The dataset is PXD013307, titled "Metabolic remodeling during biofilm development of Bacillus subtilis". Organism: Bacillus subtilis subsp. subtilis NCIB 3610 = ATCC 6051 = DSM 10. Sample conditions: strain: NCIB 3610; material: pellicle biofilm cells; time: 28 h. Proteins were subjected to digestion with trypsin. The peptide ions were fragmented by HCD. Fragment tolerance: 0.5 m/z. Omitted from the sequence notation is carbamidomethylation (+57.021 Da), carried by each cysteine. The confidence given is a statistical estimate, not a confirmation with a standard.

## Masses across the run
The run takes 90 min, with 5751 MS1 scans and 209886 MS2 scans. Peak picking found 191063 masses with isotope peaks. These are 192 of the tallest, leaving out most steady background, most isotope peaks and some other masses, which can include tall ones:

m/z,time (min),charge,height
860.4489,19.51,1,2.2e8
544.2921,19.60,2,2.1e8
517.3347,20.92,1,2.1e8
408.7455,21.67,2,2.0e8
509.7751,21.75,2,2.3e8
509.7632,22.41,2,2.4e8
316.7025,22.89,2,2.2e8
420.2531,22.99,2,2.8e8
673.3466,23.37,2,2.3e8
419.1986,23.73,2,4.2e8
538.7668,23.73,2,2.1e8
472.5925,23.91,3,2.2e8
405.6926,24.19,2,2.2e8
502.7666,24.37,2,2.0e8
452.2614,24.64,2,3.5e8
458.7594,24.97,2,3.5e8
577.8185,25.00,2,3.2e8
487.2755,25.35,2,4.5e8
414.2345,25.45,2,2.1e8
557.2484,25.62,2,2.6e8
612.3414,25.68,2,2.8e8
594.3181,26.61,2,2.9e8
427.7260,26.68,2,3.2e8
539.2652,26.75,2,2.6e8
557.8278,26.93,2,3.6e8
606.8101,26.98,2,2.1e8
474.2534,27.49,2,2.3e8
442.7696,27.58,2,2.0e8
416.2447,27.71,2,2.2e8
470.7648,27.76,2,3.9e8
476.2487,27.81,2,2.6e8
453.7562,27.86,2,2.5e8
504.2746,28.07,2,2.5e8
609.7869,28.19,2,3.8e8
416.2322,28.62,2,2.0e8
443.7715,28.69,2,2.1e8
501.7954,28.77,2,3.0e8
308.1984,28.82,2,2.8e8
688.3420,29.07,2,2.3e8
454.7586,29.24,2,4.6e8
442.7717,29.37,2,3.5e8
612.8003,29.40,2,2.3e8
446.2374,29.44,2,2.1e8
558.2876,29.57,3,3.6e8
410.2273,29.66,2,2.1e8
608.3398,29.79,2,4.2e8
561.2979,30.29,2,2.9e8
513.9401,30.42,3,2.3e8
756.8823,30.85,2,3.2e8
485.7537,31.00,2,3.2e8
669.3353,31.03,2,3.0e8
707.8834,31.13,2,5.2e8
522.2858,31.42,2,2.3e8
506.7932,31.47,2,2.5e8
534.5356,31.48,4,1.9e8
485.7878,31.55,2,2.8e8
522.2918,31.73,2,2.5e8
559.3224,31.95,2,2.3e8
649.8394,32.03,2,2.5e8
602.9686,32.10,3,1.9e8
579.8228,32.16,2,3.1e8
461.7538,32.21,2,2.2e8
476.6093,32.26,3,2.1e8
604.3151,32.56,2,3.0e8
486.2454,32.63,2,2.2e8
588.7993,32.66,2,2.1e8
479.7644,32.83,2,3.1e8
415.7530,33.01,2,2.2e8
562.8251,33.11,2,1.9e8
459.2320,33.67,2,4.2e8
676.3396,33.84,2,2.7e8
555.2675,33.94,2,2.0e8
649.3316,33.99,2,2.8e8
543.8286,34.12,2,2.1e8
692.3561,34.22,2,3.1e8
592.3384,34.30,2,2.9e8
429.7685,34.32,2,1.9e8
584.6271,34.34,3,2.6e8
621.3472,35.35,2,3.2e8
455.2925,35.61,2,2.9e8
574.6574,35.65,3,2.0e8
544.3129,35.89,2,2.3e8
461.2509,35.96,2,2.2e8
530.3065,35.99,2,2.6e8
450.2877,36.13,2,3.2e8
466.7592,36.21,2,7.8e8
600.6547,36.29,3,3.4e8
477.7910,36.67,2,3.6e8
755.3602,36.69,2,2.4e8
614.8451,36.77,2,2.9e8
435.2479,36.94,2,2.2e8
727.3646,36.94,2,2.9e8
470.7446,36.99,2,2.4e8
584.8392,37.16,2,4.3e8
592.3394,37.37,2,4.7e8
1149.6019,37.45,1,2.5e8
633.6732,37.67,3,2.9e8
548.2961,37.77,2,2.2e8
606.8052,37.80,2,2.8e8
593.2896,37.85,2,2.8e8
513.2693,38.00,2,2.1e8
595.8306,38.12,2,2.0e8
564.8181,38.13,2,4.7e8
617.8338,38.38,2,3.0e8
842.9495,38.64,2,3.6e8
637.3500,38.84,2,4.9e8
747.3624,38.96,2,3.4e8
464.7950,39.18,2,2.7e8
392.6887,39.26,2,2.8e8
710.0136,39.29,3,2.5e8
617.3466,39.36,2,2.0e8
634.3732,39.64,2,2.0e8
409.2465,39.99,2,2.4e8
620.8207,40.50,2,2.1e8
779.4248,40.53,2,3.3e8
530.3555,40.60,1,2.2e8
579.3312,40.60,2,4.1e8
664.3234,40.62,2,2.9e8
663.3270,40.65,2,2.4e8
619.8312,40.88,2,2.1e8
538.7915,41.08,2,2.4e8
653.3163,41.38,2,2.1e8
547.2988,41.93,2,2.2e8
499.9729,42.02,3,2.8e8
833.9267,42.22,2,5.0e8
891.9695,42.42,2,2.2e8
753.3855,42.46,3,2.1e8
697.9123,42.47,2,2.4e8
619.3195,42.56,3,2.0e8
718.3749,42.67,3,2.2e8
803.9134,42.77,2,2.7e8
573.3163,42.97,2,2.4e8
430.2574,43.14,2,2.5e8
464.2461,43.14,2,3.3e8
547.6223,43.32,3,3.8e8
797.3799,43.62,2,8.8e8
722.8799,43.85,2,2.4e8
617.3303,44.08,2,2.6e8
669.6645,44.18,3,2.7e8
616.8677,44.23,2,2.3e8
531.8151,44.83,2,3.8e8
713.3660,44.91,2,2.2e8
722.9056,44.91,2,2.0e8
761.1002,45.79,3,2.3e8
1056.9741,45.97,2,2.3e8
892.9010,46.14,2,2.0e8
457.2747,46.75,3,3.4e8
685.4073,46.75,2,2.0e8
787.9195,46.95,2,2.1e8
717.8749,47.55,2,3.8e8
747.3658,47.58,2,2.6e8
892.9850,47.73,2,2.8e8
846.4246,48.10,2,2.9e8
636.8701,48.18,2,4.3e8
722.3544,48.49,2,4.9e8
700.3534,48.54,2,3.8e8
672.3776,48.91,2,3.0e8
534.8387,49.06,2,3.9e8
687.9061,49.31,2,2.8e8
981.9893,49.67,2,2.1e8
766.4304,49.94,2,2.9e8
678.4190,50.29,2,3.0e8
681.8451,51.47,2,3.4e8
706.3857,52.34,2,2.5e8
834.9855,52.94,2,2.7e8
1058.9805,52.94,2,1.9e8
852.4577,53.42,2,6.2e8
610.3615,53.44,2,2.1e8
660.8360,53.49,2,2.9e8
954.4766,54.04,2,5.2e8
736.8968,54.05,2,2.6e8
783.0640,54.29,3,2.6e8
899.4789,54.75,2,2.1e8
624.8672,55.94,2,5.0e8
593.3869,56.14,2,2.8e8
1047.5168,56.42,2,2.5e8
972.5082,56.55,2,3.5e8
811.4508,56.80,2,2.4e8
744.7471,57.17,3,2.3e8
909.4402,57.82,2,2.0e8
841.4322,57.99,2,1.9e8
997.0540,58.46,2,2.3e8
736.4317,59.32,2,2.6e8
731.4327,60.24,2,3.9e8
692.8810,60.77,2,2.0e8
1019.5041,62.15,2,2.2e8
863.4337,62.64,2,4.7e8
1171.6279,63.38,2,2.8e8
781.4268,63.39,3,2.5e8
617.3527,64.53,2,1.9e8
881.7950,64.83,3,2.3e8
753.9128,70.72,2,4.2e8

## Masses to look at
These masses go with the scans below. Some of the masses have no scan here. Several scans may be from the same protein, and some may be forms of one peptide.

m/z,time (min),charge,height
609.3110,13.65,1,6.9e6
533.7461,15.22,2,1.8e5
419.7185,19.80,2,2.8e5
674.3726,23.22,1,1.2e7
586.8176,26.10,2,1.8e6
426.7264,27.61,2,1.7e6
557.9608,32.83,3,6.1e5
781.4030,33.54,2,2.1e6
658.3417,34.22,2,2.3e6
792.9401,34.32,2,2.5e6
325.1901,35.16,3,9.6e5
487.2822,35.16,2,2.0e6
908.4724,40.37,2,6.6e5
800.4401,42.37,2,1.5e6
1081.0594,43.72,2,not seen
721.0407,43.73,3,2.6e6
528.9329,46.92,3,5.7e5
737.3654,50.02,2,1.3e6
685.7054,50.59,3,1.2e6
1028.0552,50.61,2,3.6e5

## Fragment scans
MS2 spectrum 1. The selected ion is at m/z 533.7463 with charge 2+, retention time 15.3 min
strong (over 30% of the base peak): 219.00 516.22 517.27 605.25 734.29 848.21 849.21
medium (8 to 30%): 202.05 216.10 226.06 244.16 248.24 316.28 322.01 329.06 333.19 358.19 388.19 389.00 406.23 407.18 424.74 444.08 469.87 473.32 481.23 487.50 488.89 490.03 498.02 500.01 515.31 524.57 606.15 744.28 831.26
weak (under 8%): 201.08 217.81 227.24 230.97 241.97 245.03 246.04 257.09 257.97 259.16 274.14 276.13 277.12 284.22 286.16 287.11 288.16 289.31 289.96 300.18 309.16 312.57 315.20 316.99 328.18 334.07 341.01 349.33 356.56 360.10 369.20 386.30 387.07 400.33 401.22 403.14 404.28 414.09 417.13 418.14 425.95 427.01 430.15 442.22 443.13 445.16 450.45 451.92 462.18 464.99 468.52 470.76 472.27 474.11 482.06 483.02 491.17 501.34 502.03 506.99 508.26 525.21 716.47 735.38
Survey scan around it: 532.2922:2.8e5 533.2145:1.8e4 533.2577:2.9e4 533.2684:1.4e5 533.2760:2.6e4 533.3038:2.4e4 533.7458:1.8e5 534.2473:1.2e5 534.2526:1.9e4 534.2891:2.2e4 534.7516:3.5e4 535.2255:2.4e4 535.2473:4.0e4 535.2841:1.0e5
Annotated peaks: 248.24 y2 +TK | 406.23 y4 +GT | 605.25 y6 +AQ | 734.29 y7 +E | 848.21 y8 +N | 424.74 y8^2+ | 219.00 b2 +SM | 333.19 b3 +N | 462.18 b4 +E | 388.19 y4-H2O | 201.08 b2-H2O | 444.08 b4-H2O | 524.57 precursor-H2O^2+ | 606.15 y6 M+1 | 735.38 y7 M+1 | 849.21 y8 M+1
Suggested sequence: SMNEAQGTTK
P(correct): 0.99
From: ESX secretion system protein YueB (yueB, O32101)

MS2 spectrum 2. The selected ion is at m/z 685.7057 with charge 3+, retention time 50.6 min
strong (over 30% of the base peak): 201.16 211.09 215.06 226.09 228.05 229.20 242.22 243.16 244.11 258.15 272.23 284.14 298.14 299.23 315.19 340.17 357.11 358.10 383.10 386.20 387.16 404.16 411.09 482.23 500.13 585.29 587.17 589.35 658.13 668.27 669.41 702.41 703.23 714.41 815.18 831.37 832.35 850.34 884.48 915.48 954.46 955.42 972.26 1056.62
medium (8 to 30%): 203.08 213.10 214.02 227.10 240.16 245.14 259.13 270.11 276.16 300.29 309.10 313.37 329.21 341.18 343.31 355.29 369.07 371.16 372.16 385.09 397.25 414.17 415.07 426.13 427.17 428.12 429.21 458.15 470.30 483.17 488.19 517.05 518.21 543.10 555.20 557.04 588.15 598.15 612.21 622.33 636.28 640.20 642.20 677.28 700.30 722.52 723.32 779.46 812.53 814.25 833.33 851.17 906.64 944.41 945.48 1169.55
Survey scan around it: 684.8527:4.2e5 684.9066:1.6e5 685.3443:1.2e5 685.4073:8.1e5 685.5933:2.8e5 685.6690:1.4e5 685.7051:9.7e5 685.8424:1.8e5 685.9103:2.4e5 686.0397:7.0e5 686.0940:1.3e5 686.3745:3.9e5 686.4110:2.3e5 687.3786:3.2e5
Annotated peaks: 276.16 y2 +EK | 404.16 y3 +Q | 517.05 y4 +L | 702.41 y6 +NA | 831.37 y7 +E | 944.41 y8 +I | 658.13 y11^2+ +LEE | 722.52 y12^2+ +K | 850.34 y15^2+ +AAI | 228.05 b2 +LN | 357.11 b3 +E | 612.21 b6 +AAI | 427.17 b8^2+ +KL | 677.28 b12^2+ | 329.21 a3 | 814.25 y14^2+ or y7-NH3
Suggested sequence: LNEAAIKLEEIENALQEK
P(correct): 0.99
From: ESX secretion system protein YueB (yueB, O32101)

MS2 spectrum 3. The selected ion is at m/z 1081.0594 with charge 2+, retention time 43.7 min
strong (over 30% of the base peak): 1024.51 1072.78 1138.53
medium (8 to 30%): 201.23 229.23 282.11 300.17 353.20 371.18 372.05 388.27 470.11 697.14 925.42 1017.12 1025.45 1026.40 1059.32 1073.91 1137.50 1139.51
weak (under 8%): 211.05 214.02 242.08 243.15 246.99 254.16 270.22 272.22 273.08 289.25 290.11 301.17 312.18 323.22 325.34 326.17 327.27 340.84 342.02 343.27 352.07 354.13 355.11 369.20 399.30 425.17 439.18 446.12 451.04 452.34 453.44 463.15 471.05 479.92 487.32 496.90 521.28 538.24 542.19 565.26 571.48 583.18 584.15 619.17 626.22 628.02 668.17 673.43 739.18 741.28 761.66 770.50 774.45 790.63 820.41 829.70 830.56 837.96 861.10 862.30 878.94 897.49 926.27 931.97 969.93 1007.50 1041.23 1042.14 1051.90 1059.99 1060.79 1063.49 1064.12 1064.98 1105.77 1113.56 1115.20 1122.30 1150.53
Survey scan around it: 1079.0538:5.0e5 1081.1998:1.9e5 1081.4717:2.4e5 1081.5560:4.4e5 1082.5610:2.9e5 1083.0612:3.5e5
Annotated peaks: 289.25 y2 +NR | 388.27 y3 +V | 487.32 y4 +V | 774.45 y6 +WT | 1024.51 y8 +YS | 697.14 y11^2+ +RPD | 229.23 b2 +EV | 300.17 b3 +A | 371.18 b4 +A | 470.11 b5 +V | 925.42 b9 | 1137.50 b11 +PD | 211.05 b2-H2O | 282.11 b3-H2O | 353.20 b4-H2O | 452.34 b5-H2O | 565.26 b6-H2O | 201.23 a2 | 343.27 a4 | 372.05 b4 M+1 | 926.27 b9 M+1 | 1025.45 y8 M+1
Suggested sequence: EVAAVLGERPDYSWTVVNR
P(correct): 0.99
From: ESX secretion system protein YueB (yueB, O32101)

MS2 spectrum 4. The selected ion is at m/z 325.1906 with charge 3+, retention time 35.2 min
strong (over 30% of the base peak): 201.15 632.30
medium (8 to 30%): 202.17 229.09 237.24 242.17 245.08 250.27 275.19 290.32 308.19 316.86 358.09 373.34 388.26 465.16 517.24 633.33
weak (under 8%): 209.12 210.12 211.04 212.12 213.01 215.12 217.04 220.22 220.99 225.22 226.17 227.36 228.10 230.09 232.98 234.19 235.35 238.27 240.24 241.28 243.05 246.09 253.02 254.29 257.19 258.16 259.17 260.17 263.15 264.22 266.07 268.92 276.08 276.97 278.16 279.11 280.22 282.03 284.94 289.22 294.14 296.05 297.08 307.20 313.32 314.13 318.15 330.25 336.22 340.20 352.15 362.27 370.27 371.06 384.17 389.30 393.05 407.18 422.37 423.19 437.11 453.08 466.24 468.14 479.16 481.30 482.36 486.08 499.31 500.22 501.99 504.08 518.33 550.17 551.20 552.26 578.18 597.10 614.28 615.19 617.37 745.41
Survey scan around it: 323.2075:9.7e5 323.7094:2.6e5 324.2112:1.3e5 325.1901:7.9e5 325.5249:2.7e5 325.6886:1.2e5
Annotated peaks: 275.19 y2 +KK | 388.26 y3 +L | 517.24 y4 +E | 632.30 y5 +D | 316.86 y5^2+ | 373.34 y6^2+ +I | 229.09 b2 +DL | 257.19 y2-H2O | 370.27 y3-H2O | 250.27 y4-H2O^2+ | 211.04 b2-H2O | 201.15 a2 | 389.30 y3 M+1 | 518.33 y4 M+1 | 633.33 y5 M+1
Suggested sequence: DLIDELKK
P(correct): 0.98
From: ESX secretion system protein YueB (yueB, O32101)

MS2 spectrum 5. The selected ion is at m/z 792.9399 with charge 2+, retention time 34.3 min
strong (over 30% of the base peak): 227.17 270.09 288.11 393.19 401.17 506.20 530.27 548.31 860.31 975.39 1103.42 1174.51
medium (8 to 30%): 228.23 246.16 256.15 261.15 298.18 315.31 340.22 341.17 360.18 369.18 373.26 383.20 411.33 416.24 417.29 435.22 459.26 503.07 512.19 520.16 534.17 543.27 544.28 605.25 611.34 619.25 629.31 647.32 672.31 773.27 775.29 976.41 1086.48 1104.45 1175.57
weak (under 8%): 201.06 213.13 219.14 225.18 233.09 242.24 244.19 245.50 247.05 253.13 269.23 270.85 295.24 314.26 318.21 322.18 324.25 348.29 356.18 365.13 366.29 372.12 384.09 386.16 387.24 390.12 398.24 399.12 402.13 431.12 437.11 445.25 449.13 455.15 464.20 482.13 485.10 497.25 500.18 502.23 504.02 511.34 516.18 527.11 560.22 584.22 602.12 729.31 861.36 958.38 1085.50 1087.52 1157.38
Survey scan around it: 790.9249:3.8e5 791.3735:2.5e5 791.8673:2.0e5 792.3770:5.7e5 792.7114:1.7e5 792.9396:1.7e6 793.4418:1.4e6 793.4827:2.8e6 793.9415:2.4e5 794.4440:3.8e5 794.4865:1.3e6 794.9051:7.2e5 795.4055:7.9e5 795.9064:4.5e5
Annotated peaks: 288.11 y2 +IR | 416.24 y3 +Q | 544.28 y4 +Q | 672.31 y5 +Q | 773.27 y6 +T | 860.31 y7 +S | 975.39 y8 +D | 1103.42 y9 +Q | 1174.51 y10 +A | 227.17 b2 +LL | 340.22 b3 +L | 411.33 b4 +A | 270.09 y2-H2O | 398.24 y3-H2O | 399.12 y3-NH3 | 958.38 y8-NH3 | 1085.50 y9-H2O | 1086.48 y9-NH3 | 322.18 b3-H2O | 393.19 b4-H2O | 464.20 b5-H2O | 383.20 a4 | 861.36 y7 M+1 | 976.41 y8 M+1 | 1087.52 y9-NH3 M+1 | 1104.45 y9 M+1 | 1175.57 y10 M+1
Suggested sequence: LLLAAQDSTQQQIR
P(correct): 0.99
From: ESX secretion system protein YueB (yueB, O32101)

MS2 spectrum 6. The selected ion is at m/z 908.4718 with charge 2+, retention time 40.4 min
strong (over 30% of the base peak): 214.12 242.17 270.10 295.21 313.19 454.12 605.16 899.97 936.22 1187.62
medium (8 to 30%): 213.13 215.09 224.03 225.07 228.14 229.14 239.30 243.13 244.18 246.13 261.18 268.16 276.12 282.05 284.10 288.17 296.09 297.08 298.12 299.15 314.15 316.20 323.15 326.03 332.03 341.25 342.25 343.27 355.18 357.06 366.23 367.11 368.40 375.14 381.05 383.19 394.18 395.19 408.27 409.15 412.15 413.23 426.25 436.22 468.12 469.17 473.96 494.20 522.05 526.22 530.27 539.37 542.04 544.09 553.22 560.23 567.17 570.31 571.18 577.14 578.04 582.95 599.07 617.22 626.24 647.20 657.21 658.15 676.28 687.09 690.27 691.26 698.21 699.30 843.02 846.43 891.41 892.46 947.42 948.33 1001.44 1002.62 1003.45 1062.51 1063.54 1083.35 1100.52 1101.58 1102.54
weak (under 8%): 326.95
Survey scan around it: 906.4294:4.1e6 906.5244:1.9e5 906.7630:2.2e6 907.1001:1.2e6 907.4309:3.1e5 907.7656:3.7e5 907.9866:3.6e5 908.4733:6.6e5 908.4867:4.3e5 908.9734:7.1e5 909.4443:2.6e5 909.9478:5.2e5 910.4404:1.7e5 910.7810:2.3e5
Annotated peaks: 246.13 y2 +VK | 375.14 y3 +E | 577.14 y5 +SD | 690.27 y6 +L | 846.43 y8 +GV | 947.42 y9 +T | 1062.51 y10 +D | 242.17 b2 +QI | 313.19 b3 +A | 412.15 b4 +V | 228.14 y2-H2O | 225.07 b2-NH3 | 295.21 b3-H2O | 394.18 b4-H2O | 395.19 b4-NH3 | 494.20 b5-NH3 | 214.12 a2
Suggested sequence: QIAVVNEDTGVLSDEVK
P(correct): 0.99
From: ESX secretion system protein YueB (yueB, O32101)

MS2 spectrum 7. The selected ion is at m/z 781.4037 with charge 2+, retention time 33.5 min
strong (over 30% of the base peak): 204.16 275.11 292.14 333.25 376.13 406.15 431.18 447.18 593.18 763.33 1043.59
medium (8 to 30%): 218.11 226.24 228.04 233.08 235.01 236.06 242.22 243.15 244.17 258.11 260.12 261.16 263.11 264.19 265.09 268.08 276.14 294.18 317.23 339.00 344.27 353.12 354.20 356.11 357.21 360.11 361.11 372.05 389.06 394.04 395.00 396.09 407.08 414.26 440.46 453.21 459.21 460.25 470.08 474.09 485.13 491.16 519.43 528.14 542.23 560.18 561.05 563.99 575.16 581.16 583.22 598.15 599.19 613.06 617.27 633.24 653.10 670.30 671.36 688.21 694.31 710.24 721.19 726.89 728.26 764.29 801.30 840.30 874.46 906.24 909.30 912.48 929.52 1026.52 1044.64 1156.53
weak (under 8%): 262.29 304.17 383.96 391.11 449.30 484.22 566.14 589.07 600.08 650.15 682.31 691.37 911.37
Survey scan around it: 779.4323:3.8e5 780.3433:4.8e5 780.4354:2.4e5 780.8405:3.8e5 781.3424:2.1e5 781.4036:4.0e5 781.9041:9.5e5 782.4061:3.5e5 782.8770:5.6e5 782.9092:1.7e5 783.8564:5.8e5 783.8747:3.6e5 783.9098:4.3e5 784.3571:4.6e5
Annotated peaks: 204.16 y2 +GK | 317.23 y3 +I | 431.18 y4 +N | 560.18 y5 +E | 688.21 y6 +Q | 801.30 y7 +L | 929.52 y8 +Q | 1043.59 y9 +N | 1156.53 y10 +L | 292.14 b2 +YQ | 406.15 b3 +N | 519.43 b4 +L | 633.24 b5 +N | 874.46 b7 +QL | 414.26 y4-NH3 | 542.23 y5-H2O | 911.37 y8-H2O | 275.11 b2-NH3 | 389.06 b3-NH3 | 491.16 a4 | 407.08 b3 M+1 | 561.05 y5 M+1 | 1044.64 y9 M+1
Suggested sequence: YQNLNQLQENIGK
P(correct): 0.99
From: ESX secretion system protein YueB (yueB, O32101)

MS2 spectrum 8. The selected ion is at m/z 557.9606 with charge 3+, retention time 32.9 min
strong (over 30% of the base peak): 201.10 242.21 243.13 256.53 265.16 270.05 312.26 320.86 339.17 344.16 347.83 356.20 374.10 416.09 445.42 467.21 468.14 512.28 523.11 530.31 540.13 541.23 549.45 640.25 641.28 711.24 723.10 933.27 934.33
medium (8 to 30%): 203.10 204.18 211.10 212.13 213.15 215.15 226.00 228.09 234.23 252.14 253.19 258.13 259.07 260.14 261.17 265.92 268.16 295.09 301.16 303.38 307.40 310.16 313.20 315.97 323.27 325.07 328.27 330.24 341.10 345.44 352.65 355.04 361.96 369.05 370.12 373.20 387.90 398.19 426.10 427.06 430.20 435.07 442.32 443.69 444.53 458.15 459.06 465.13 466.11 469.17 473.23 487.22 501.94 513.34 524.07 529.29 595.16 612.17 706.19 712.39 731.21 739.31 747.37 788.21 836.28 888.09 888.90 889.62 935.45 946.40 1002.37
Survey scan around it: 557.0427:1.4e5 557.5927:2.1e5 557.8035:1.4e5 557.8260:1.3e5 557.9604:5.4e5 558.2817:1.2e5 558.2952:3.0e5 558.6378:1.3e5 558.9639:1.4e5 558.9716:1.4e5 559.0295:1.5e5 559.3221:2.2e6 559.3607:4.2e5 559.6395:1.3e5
Annotated peaks: 466.11 y4 | 595.16 y5 +E | 723.10 y6 +Q | 933.27 y8 +PL | 467.21 y8^2+ | 270.05 b2 +LR | 398.19 b3 +Q | 512.28 b4 +N | 256.53 b4^2+ | 640.25 b5 +Q | 320.86 b5^2+ | 739.31 b6 +V | 242.21 a2 | 836.28 y7 or b7 | 513.34 b4 M+1 | 641.28 b5 M+1 | 934.33 y8 M+1
Suggested sequence: LRQNQVPLQEMGMK
P(correct): 0.99
From: ESX secretion system protein YueB (yueB, O32101)

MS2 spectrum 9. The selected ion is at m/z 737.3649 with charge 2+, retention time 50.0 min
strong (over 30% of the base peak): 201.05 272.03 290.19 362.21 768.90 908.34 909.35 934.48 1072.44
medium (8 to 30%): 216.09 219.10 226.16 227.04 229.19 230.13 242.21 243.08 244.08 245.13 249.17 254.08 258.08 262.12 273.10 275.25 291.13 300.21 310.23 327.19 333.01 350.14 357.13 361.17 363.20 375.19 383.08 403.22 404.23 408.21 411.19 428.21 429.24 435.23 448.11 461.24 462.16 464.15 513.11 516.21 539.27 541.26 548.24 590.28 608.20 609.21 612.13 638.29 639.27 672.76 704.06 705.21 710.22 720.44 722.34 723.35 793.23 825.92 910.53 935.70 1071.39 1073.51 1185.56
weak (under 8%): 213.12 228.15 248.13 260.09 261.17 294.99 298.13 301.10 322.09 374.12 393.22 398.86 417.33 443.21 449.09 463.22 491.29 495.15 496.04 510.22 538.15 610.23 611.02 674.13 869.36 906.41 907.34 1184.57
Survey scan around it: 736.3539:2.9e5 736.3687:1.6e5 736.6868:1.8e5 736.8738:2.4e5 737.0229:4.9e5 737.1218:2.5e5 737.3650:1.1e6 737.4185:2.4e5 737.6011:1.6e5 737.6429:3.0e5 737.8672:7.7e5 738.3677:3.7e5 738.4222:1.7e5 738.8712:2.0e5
Annotated peaks: 275.25 y2 +QK | 362.21 y3 +S | 461.24 y4 +V | 608.20 y5 +F | 722.34 y6 +N | 908.34 y7 +W | 1071.39 y8 +Y | 1184.57 y9 +L | 219.10 b2 +MS | 290.19 b3 +A | 403.22 b4 +L | 443.21 y4-H2O | 590.28 y5-H2O | 201.05 b2-H2O | 272.03 b3-H2O | 548.24 b5-H2O | 262.12 a3 | 375.19 a4 | 363.20 y3 M+1 | 462.16 y4 M+1 | 723.35 y6 M+1
Suggested sequence: MSALYWNFVSQK
P(correct): 0.99
From: ESX secretion system protein YueB (yueB, O32101)

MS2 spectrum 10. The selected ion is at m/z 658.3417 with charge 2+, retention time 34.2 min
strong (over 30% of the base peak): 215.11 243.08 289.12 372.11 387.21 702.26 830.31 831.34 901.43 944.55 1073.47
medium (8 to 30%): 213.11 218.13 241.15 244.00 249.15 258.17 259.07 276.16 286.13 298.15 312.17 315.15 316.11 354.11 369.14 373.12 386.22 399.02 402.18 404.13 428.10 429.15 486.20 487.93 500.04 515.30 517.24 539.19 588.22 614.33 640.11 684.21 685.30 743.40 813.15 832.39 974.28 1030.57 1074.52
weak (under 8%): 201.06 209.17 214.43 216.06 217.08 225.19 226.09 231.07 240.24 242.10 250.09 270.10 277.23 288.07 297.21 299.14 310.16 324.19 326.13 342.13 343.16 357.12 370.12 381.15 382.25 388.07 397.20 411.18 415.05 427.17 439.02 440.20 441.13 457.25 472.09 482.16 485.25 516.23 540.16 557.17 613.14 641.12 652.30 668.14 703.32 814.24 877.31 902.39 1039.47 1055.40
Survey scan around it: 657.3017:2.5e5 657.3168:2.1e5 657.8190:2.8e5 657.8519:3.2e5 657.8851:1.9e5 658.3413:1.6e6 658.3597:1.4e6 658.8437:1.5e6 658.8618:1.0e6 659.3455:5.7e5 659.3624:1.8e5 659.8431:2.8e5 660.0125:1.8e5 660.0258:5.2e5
Against scan 2, this peptide measures about 739.43 Da lighter. The peaks in common include that scan's y2, y3, y4, y6, y7 and y8.
Annotated peaks: 276.16 y2 +EK | 404.13 y3 +Q | 517.24 y4 +L | 588.22 y5 +A | 702.26 y6 +N | 831.34 y7 +E | 944.55 y8 +I | 1073.47 y9 +E | 243.08 b2 +LE | 372.11 b3 +E | 485.25 b4 +I | 614.33 b5 +E | 259.07 y2-NH3 | 1055.40 y9-H2O | 354.11 b3-H2O | 215.11 a2 | 457.25 a4 | 373.12 b3 M+1 | 703.32 y6 M+1 | 832.39 y7 M+1 | 1074.52 y9 M+1
Suggested sequence: LEEIENALQEK
P(correct): 0.99
From: ESX secretion system protein YueB (yueB, O32101)

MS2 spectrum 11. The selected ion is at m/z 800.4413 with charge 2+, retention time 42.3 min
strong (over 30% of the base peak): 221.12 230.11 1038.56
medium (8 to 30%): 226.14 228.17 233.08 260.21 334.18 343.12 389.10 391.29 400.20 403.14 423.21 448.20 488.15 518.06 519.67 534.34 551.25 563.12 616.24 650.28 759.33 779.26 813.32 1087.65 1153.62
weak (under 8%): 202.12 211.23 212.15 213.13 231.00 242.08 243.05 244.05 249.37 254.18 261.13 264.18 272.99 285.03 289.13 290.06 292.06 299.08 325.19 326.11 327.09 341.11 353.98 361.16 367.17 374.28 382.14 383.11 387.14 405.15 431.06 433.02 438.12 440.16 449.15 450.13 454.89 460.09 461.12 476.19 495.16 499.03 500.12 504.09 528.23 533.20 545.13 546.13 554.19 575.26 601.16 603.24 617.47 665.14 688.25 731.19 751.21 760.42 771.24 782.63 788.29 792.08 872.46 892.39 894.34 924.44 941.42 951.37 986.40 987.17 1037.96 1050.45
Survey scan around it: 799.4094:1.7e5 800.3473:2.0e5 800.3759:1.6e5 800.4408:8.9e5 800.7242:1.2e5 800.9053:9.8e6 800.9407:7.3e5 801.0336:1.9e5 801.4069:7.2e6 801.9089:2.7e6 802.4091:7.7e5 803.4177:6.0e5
Annotated peaks: 461.12 y4 | 575.26 y5 +N | 688.25 y6 +L | 759.33 y7 +A | 872.46 y8 +L | 1087.65 y10 +TN | 230.11 b2 +TQ | 343.12 b3 +I | 400.20 b4 +G | 212.15 b2-H2O | 325.19 b3-H2O | 326.11 b3-NH3 | 382.14 b4-H2O | 383.11 b4-NH3 | 202.12 a2 | 760.42 y7 M+1
Suggested sequence: TQIGLTNLALNNAEK
P(correct): 0.99
From: ESX secretion system protein YueB (yueB, O32101)

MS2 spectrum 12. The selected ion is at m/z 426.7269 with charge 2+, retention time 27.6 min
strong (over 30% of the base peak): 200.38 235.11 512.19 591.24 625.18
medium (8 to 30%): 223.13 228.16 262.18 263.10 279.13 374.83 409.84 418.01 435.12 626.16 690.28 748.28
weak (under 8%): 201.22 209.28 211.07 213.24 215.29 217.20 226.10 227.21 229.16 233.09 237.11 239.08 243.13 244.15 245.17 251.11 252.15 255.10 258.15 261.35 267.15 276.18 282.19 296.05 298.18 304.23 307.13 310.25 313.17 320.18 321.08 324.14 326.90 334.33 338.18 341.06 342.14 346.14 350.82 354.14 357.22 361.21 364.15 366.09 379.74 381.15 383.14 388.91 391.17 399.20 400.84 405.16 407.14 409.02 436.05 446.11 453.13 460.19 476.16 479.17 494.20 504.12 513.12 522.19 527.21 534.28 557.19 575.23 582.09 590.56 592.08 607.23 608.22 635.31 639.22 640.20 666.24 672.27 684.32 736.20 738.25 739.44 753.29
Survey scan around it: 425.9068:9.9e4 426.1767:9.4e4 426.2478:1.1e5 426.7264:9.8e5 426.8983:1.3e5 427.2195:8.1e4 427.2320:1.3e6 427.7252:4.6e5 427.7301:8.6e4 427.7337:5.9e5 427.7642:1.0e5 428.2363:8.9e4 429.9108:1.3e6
Annotated peaks: 262.18 y2 +DK | 512.19 y4 +SY | 625.18 y5 +L | 228.16 b2 +NI | 591.24 b5 +LSY | 211.07 b2-NH3 | 324.14 b3-NH3 | 200.38 a2 | 418.01 precursor-H2O^2+ | 513.12 y4 M+1 | 592.08 b5 M+1 | 626.16 y5 M+1
Suggested sequence: NILSYDK
P(correct): 0.45
From: ESX secretion system protein YueB (yueB, O32101), if the peptide is right

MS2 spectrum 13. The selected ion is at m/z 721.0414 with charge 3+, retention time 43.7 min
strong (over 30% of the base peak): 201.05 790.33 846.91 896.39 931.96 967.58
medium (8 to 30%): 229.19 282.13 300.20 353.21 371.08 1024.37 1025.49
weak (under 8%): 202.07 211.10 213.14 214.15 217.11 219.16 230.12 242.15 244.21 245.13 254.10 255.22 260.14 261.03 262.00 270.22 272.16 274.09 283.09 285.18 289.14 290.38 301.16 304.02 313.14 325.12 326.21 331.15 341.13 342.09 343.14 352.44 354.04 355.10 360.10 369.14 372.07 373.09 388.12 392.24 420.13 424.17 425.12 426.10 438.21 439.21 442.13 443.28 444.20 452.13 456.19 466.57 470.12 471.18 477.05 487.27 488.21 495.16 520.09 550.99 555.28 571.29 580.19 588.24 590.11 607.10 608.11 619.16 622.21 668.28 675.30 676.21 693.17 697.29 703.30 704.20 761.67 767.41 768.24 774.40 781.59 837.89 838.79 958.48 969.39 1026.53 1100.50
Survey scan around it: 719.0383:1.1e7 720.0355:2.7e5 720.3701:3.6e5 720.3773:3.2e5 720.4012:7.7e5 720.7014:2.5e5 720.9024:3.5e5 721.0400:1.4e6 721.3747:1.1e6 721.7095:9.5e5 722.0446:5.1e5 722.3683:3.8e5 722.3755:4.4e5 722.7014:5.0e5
The same neutral mass as scan 3, at another charge and at about the same time. Shared peaks include that scan's b2, b3, b4, y2, y3, y4, y6 and y8.
Annotated peaks: 289.14 y2 +NR | 388.12 y3 +V | 487.27 y4 +V | 588.24 y5 +T | 774.40 y6 +W | 1024.37 y8 +YS | 790.33 y13^2+ | 846.91 y14^2+ +L | 896.39 y15^2+ +V | 931.96 y16^2+ +A | 229.19 b2 +EV | 300.20 b3 +A | 371.08 b4 +A | 282.13 b3-H2O | 353.21 b4-H2O | 201.05 a2 | 354.04 b4-H2O M+1 | 372.07 b4 M+1
Suggested sequence: EVAAVLGERPDYSWTVVNR
P(correct): 0.99
From: ESX secretion system protein YueB (yueB, O32101)

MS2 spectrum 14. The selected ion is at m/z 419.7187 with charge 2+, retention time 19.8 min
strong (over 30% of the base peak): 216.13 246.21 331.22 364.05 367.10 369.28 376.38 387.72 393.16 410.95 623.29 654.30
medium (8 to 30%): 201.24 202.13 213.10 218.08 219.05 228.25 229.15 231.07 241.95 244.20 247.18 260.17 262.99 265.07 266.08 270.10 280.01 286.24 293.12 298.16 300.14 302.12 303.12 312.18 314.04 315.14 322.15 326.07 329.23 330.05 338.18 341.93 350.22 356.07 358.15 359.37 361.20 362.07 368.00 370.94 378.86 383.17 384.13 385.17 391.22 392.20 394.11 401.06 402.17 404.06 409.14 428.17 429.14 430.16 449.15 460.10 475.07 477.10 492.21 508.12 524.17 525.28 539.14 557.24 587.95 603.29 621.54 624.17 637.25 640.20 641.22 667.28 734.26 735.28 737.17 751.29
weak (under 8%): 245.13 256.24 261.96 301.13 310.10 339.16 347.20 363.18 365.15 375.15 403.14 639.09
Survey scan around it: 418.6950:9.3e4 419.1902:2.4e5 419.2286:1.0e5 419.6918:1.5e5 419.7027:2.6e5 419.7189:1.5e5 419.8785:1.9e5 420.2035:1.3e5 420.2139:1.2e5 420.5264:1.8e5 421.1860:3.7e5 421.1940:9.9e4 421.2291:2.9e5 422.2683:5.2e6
Annotated peaks: 260.17 y2 +IK | 331.22 y3 +A | 623.29 y5 +YE | 751.29 y6 +Q | 376.38 y6^2+ | 216.13 b2 +SQ | 508.12 b4 +YE | 361.20 b3-H2O | 410.95 precursor-H2O^2+ | 624.17 y5 M+1
Suggested sequence: SQYEAIK
P(correct): 0.55
From: ESX secretion system protein YueB (yueB, O32101), if the peptide is right

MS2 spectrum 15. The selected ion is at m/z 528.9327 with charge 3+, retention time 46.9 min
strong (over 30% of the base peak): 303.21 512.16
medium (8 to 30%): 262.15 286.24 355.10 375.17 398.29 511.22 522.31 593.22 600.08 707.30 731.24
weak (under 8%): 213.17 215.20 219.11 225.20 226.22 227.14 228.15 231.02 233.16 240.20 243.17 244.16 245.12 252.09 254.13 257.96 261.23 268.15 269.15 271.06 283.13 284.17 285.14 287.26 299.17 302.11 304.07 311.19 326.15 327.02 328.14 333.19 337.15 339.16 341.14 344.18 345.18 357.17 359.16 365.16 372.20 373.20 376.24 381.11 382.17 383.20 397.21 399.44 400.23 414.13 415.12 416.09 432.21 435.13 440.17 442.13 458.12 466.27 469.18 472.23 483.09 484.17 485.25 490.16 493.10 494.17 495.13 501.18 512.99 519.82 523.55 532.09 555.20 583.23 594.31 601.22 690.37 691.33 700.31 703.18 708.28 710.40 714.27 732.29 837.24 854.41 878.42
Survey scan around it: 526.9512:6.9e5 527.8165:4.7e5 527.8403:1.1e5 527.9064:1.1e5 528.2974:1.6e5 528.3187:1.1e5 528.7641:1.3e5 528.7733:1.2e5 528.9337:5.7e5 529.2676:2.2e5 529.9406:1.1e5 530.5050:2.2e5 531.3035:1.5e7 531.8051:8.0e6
Annotated peaks: 262.15 y2 +SR | 375.17 y3 +L | 522.31 y4 +F | 593.22 y5 +A | 707.30 y6 +N | 854.41 y7 +F | 600.08 b5 | 731.24 b6 +M | 878.42 b7 +F | 376.24 y3 M+1 | 594.31 y5 M+1 | 601.22 b5 M+1 | 708.28 y6 M+1 | 732.29 b6 M+1
Suggested sequence: KIENDMFNAFLSR
P(correct): 0.99
From: ESX secretion system protein YueB (yueB, O32101)

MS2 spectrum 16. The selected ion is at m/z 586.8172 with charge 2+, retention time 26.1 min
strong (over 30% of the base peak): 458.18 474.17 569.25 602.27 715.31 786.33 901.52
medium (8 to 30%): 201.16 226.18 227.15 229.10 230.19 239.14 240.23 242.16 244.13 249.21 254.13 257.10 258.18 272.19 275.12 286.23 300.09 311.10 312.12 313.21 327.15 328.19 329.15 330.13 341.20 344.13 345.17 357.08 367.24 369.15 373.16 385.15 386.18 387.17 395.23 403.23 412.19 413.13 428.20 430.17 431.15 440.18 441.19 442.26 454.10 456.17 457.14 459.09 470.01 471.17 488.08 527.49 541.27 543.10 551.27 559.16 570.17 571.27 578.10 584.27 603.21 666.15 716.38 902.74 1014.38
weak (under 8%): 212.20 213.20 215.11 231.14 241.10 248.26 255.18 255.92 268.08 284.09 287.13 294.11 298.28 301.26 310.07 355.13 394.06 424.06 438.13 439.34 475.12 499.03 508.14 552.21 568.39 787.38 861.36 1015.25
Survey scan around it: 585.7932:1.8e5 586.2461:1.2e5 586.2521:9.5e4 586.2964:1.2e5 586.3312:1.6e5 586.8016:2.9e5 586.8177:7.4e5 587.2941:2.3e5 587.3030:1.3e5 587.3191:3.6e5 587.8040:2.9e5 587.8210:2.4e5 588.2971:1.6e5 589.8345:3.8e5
Annotated peaks: 275.12 y2 +QK | 403.23 y3 +Q | 474.17 y4 +A | 602.27 y5 +Q | 715.31 y6 +I | 786.33 y7 +A | 901.52 y8 +D | 1014.38 y9 +L | 272.19 b3 +TGL | 387.17 b4 +D | 458.18 b5 +A | 257.10 y2-H2O | 385.15 y3-H2O | 386.18 y3-NH3 | 456.17 y4-H2O | 254.13 b3-H2O | 369.15 b4-H2O | 440.18 b5-H2O | 244.13 a3 | 459.09 b5 M+1 | 475.12 y4 M+1 | 603.21 y5 M+1 | 716.38 y6 M+1 | 787.38 y7 M+1 | 1015.25 y9 M+1
Suggested sequence: TGLDAIQAQQK
P(correct): 0.99
From: ESX secretion system protein YueB (yueB, O32101)

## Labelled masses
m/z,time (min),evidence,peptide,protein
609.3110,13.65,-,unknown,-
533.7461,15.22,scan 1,SMNEAQGTTK,yueB
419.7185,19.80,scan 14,SQYEAIK (uncertain),"yueB, if the peptide is right"
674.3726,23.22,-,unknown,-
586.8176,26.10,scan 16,TGLDAIQAQQK,yueB
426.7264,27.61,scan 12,NILSYDK (only a guess),"yueB, if the peptide is right"
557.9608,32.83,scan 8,LRQNQVPLQEMGMK,yueB
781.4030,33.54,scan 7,YQNLNQLQENIGK,yueB
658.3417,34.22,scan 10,LEEIENALQEK,yueB
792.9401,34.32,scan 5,LLLAAQDSTQQQIR,yueB
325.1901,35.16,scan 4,DLIDELKK,yueB
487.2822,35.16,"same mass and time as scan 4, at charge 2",DLIDELKK,yueB
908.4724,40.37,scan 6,QIAVVNEDTGVLSDEVK,yueB
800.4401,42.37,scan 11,TQIGLTNLALNNAEK,yueB
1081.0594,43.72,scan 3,EVAAVLGERPDYSWTVVNR,yueB
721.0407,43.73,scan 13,EVAAVLGERPDYSWTVVNR,yueB
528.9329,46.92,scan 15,KIENDMFNAFLSR,yueB
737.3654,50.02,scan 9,MSALYWNFVSQK,yueB
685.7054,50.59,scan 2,LNEAAIKLEEIENALQEK,yueB
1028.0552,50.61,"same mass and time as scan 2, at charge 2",LNEAAIKLEEIENALQEK,yueB

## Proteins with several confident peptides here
- Scans 1, 2, 3, 4, 5, 6, 7, 8, 9, 10, 11, 13, 15 and 16: 13 peptides of ESX secretion system protein YueB (yueB, O32101). These scans cover residues 43-59, 72-90, 160-171, 213-230, 263-287, 307-348, 358-370 and 559-576 of its 1076 residues. Scans 12 and 14 may belong here too.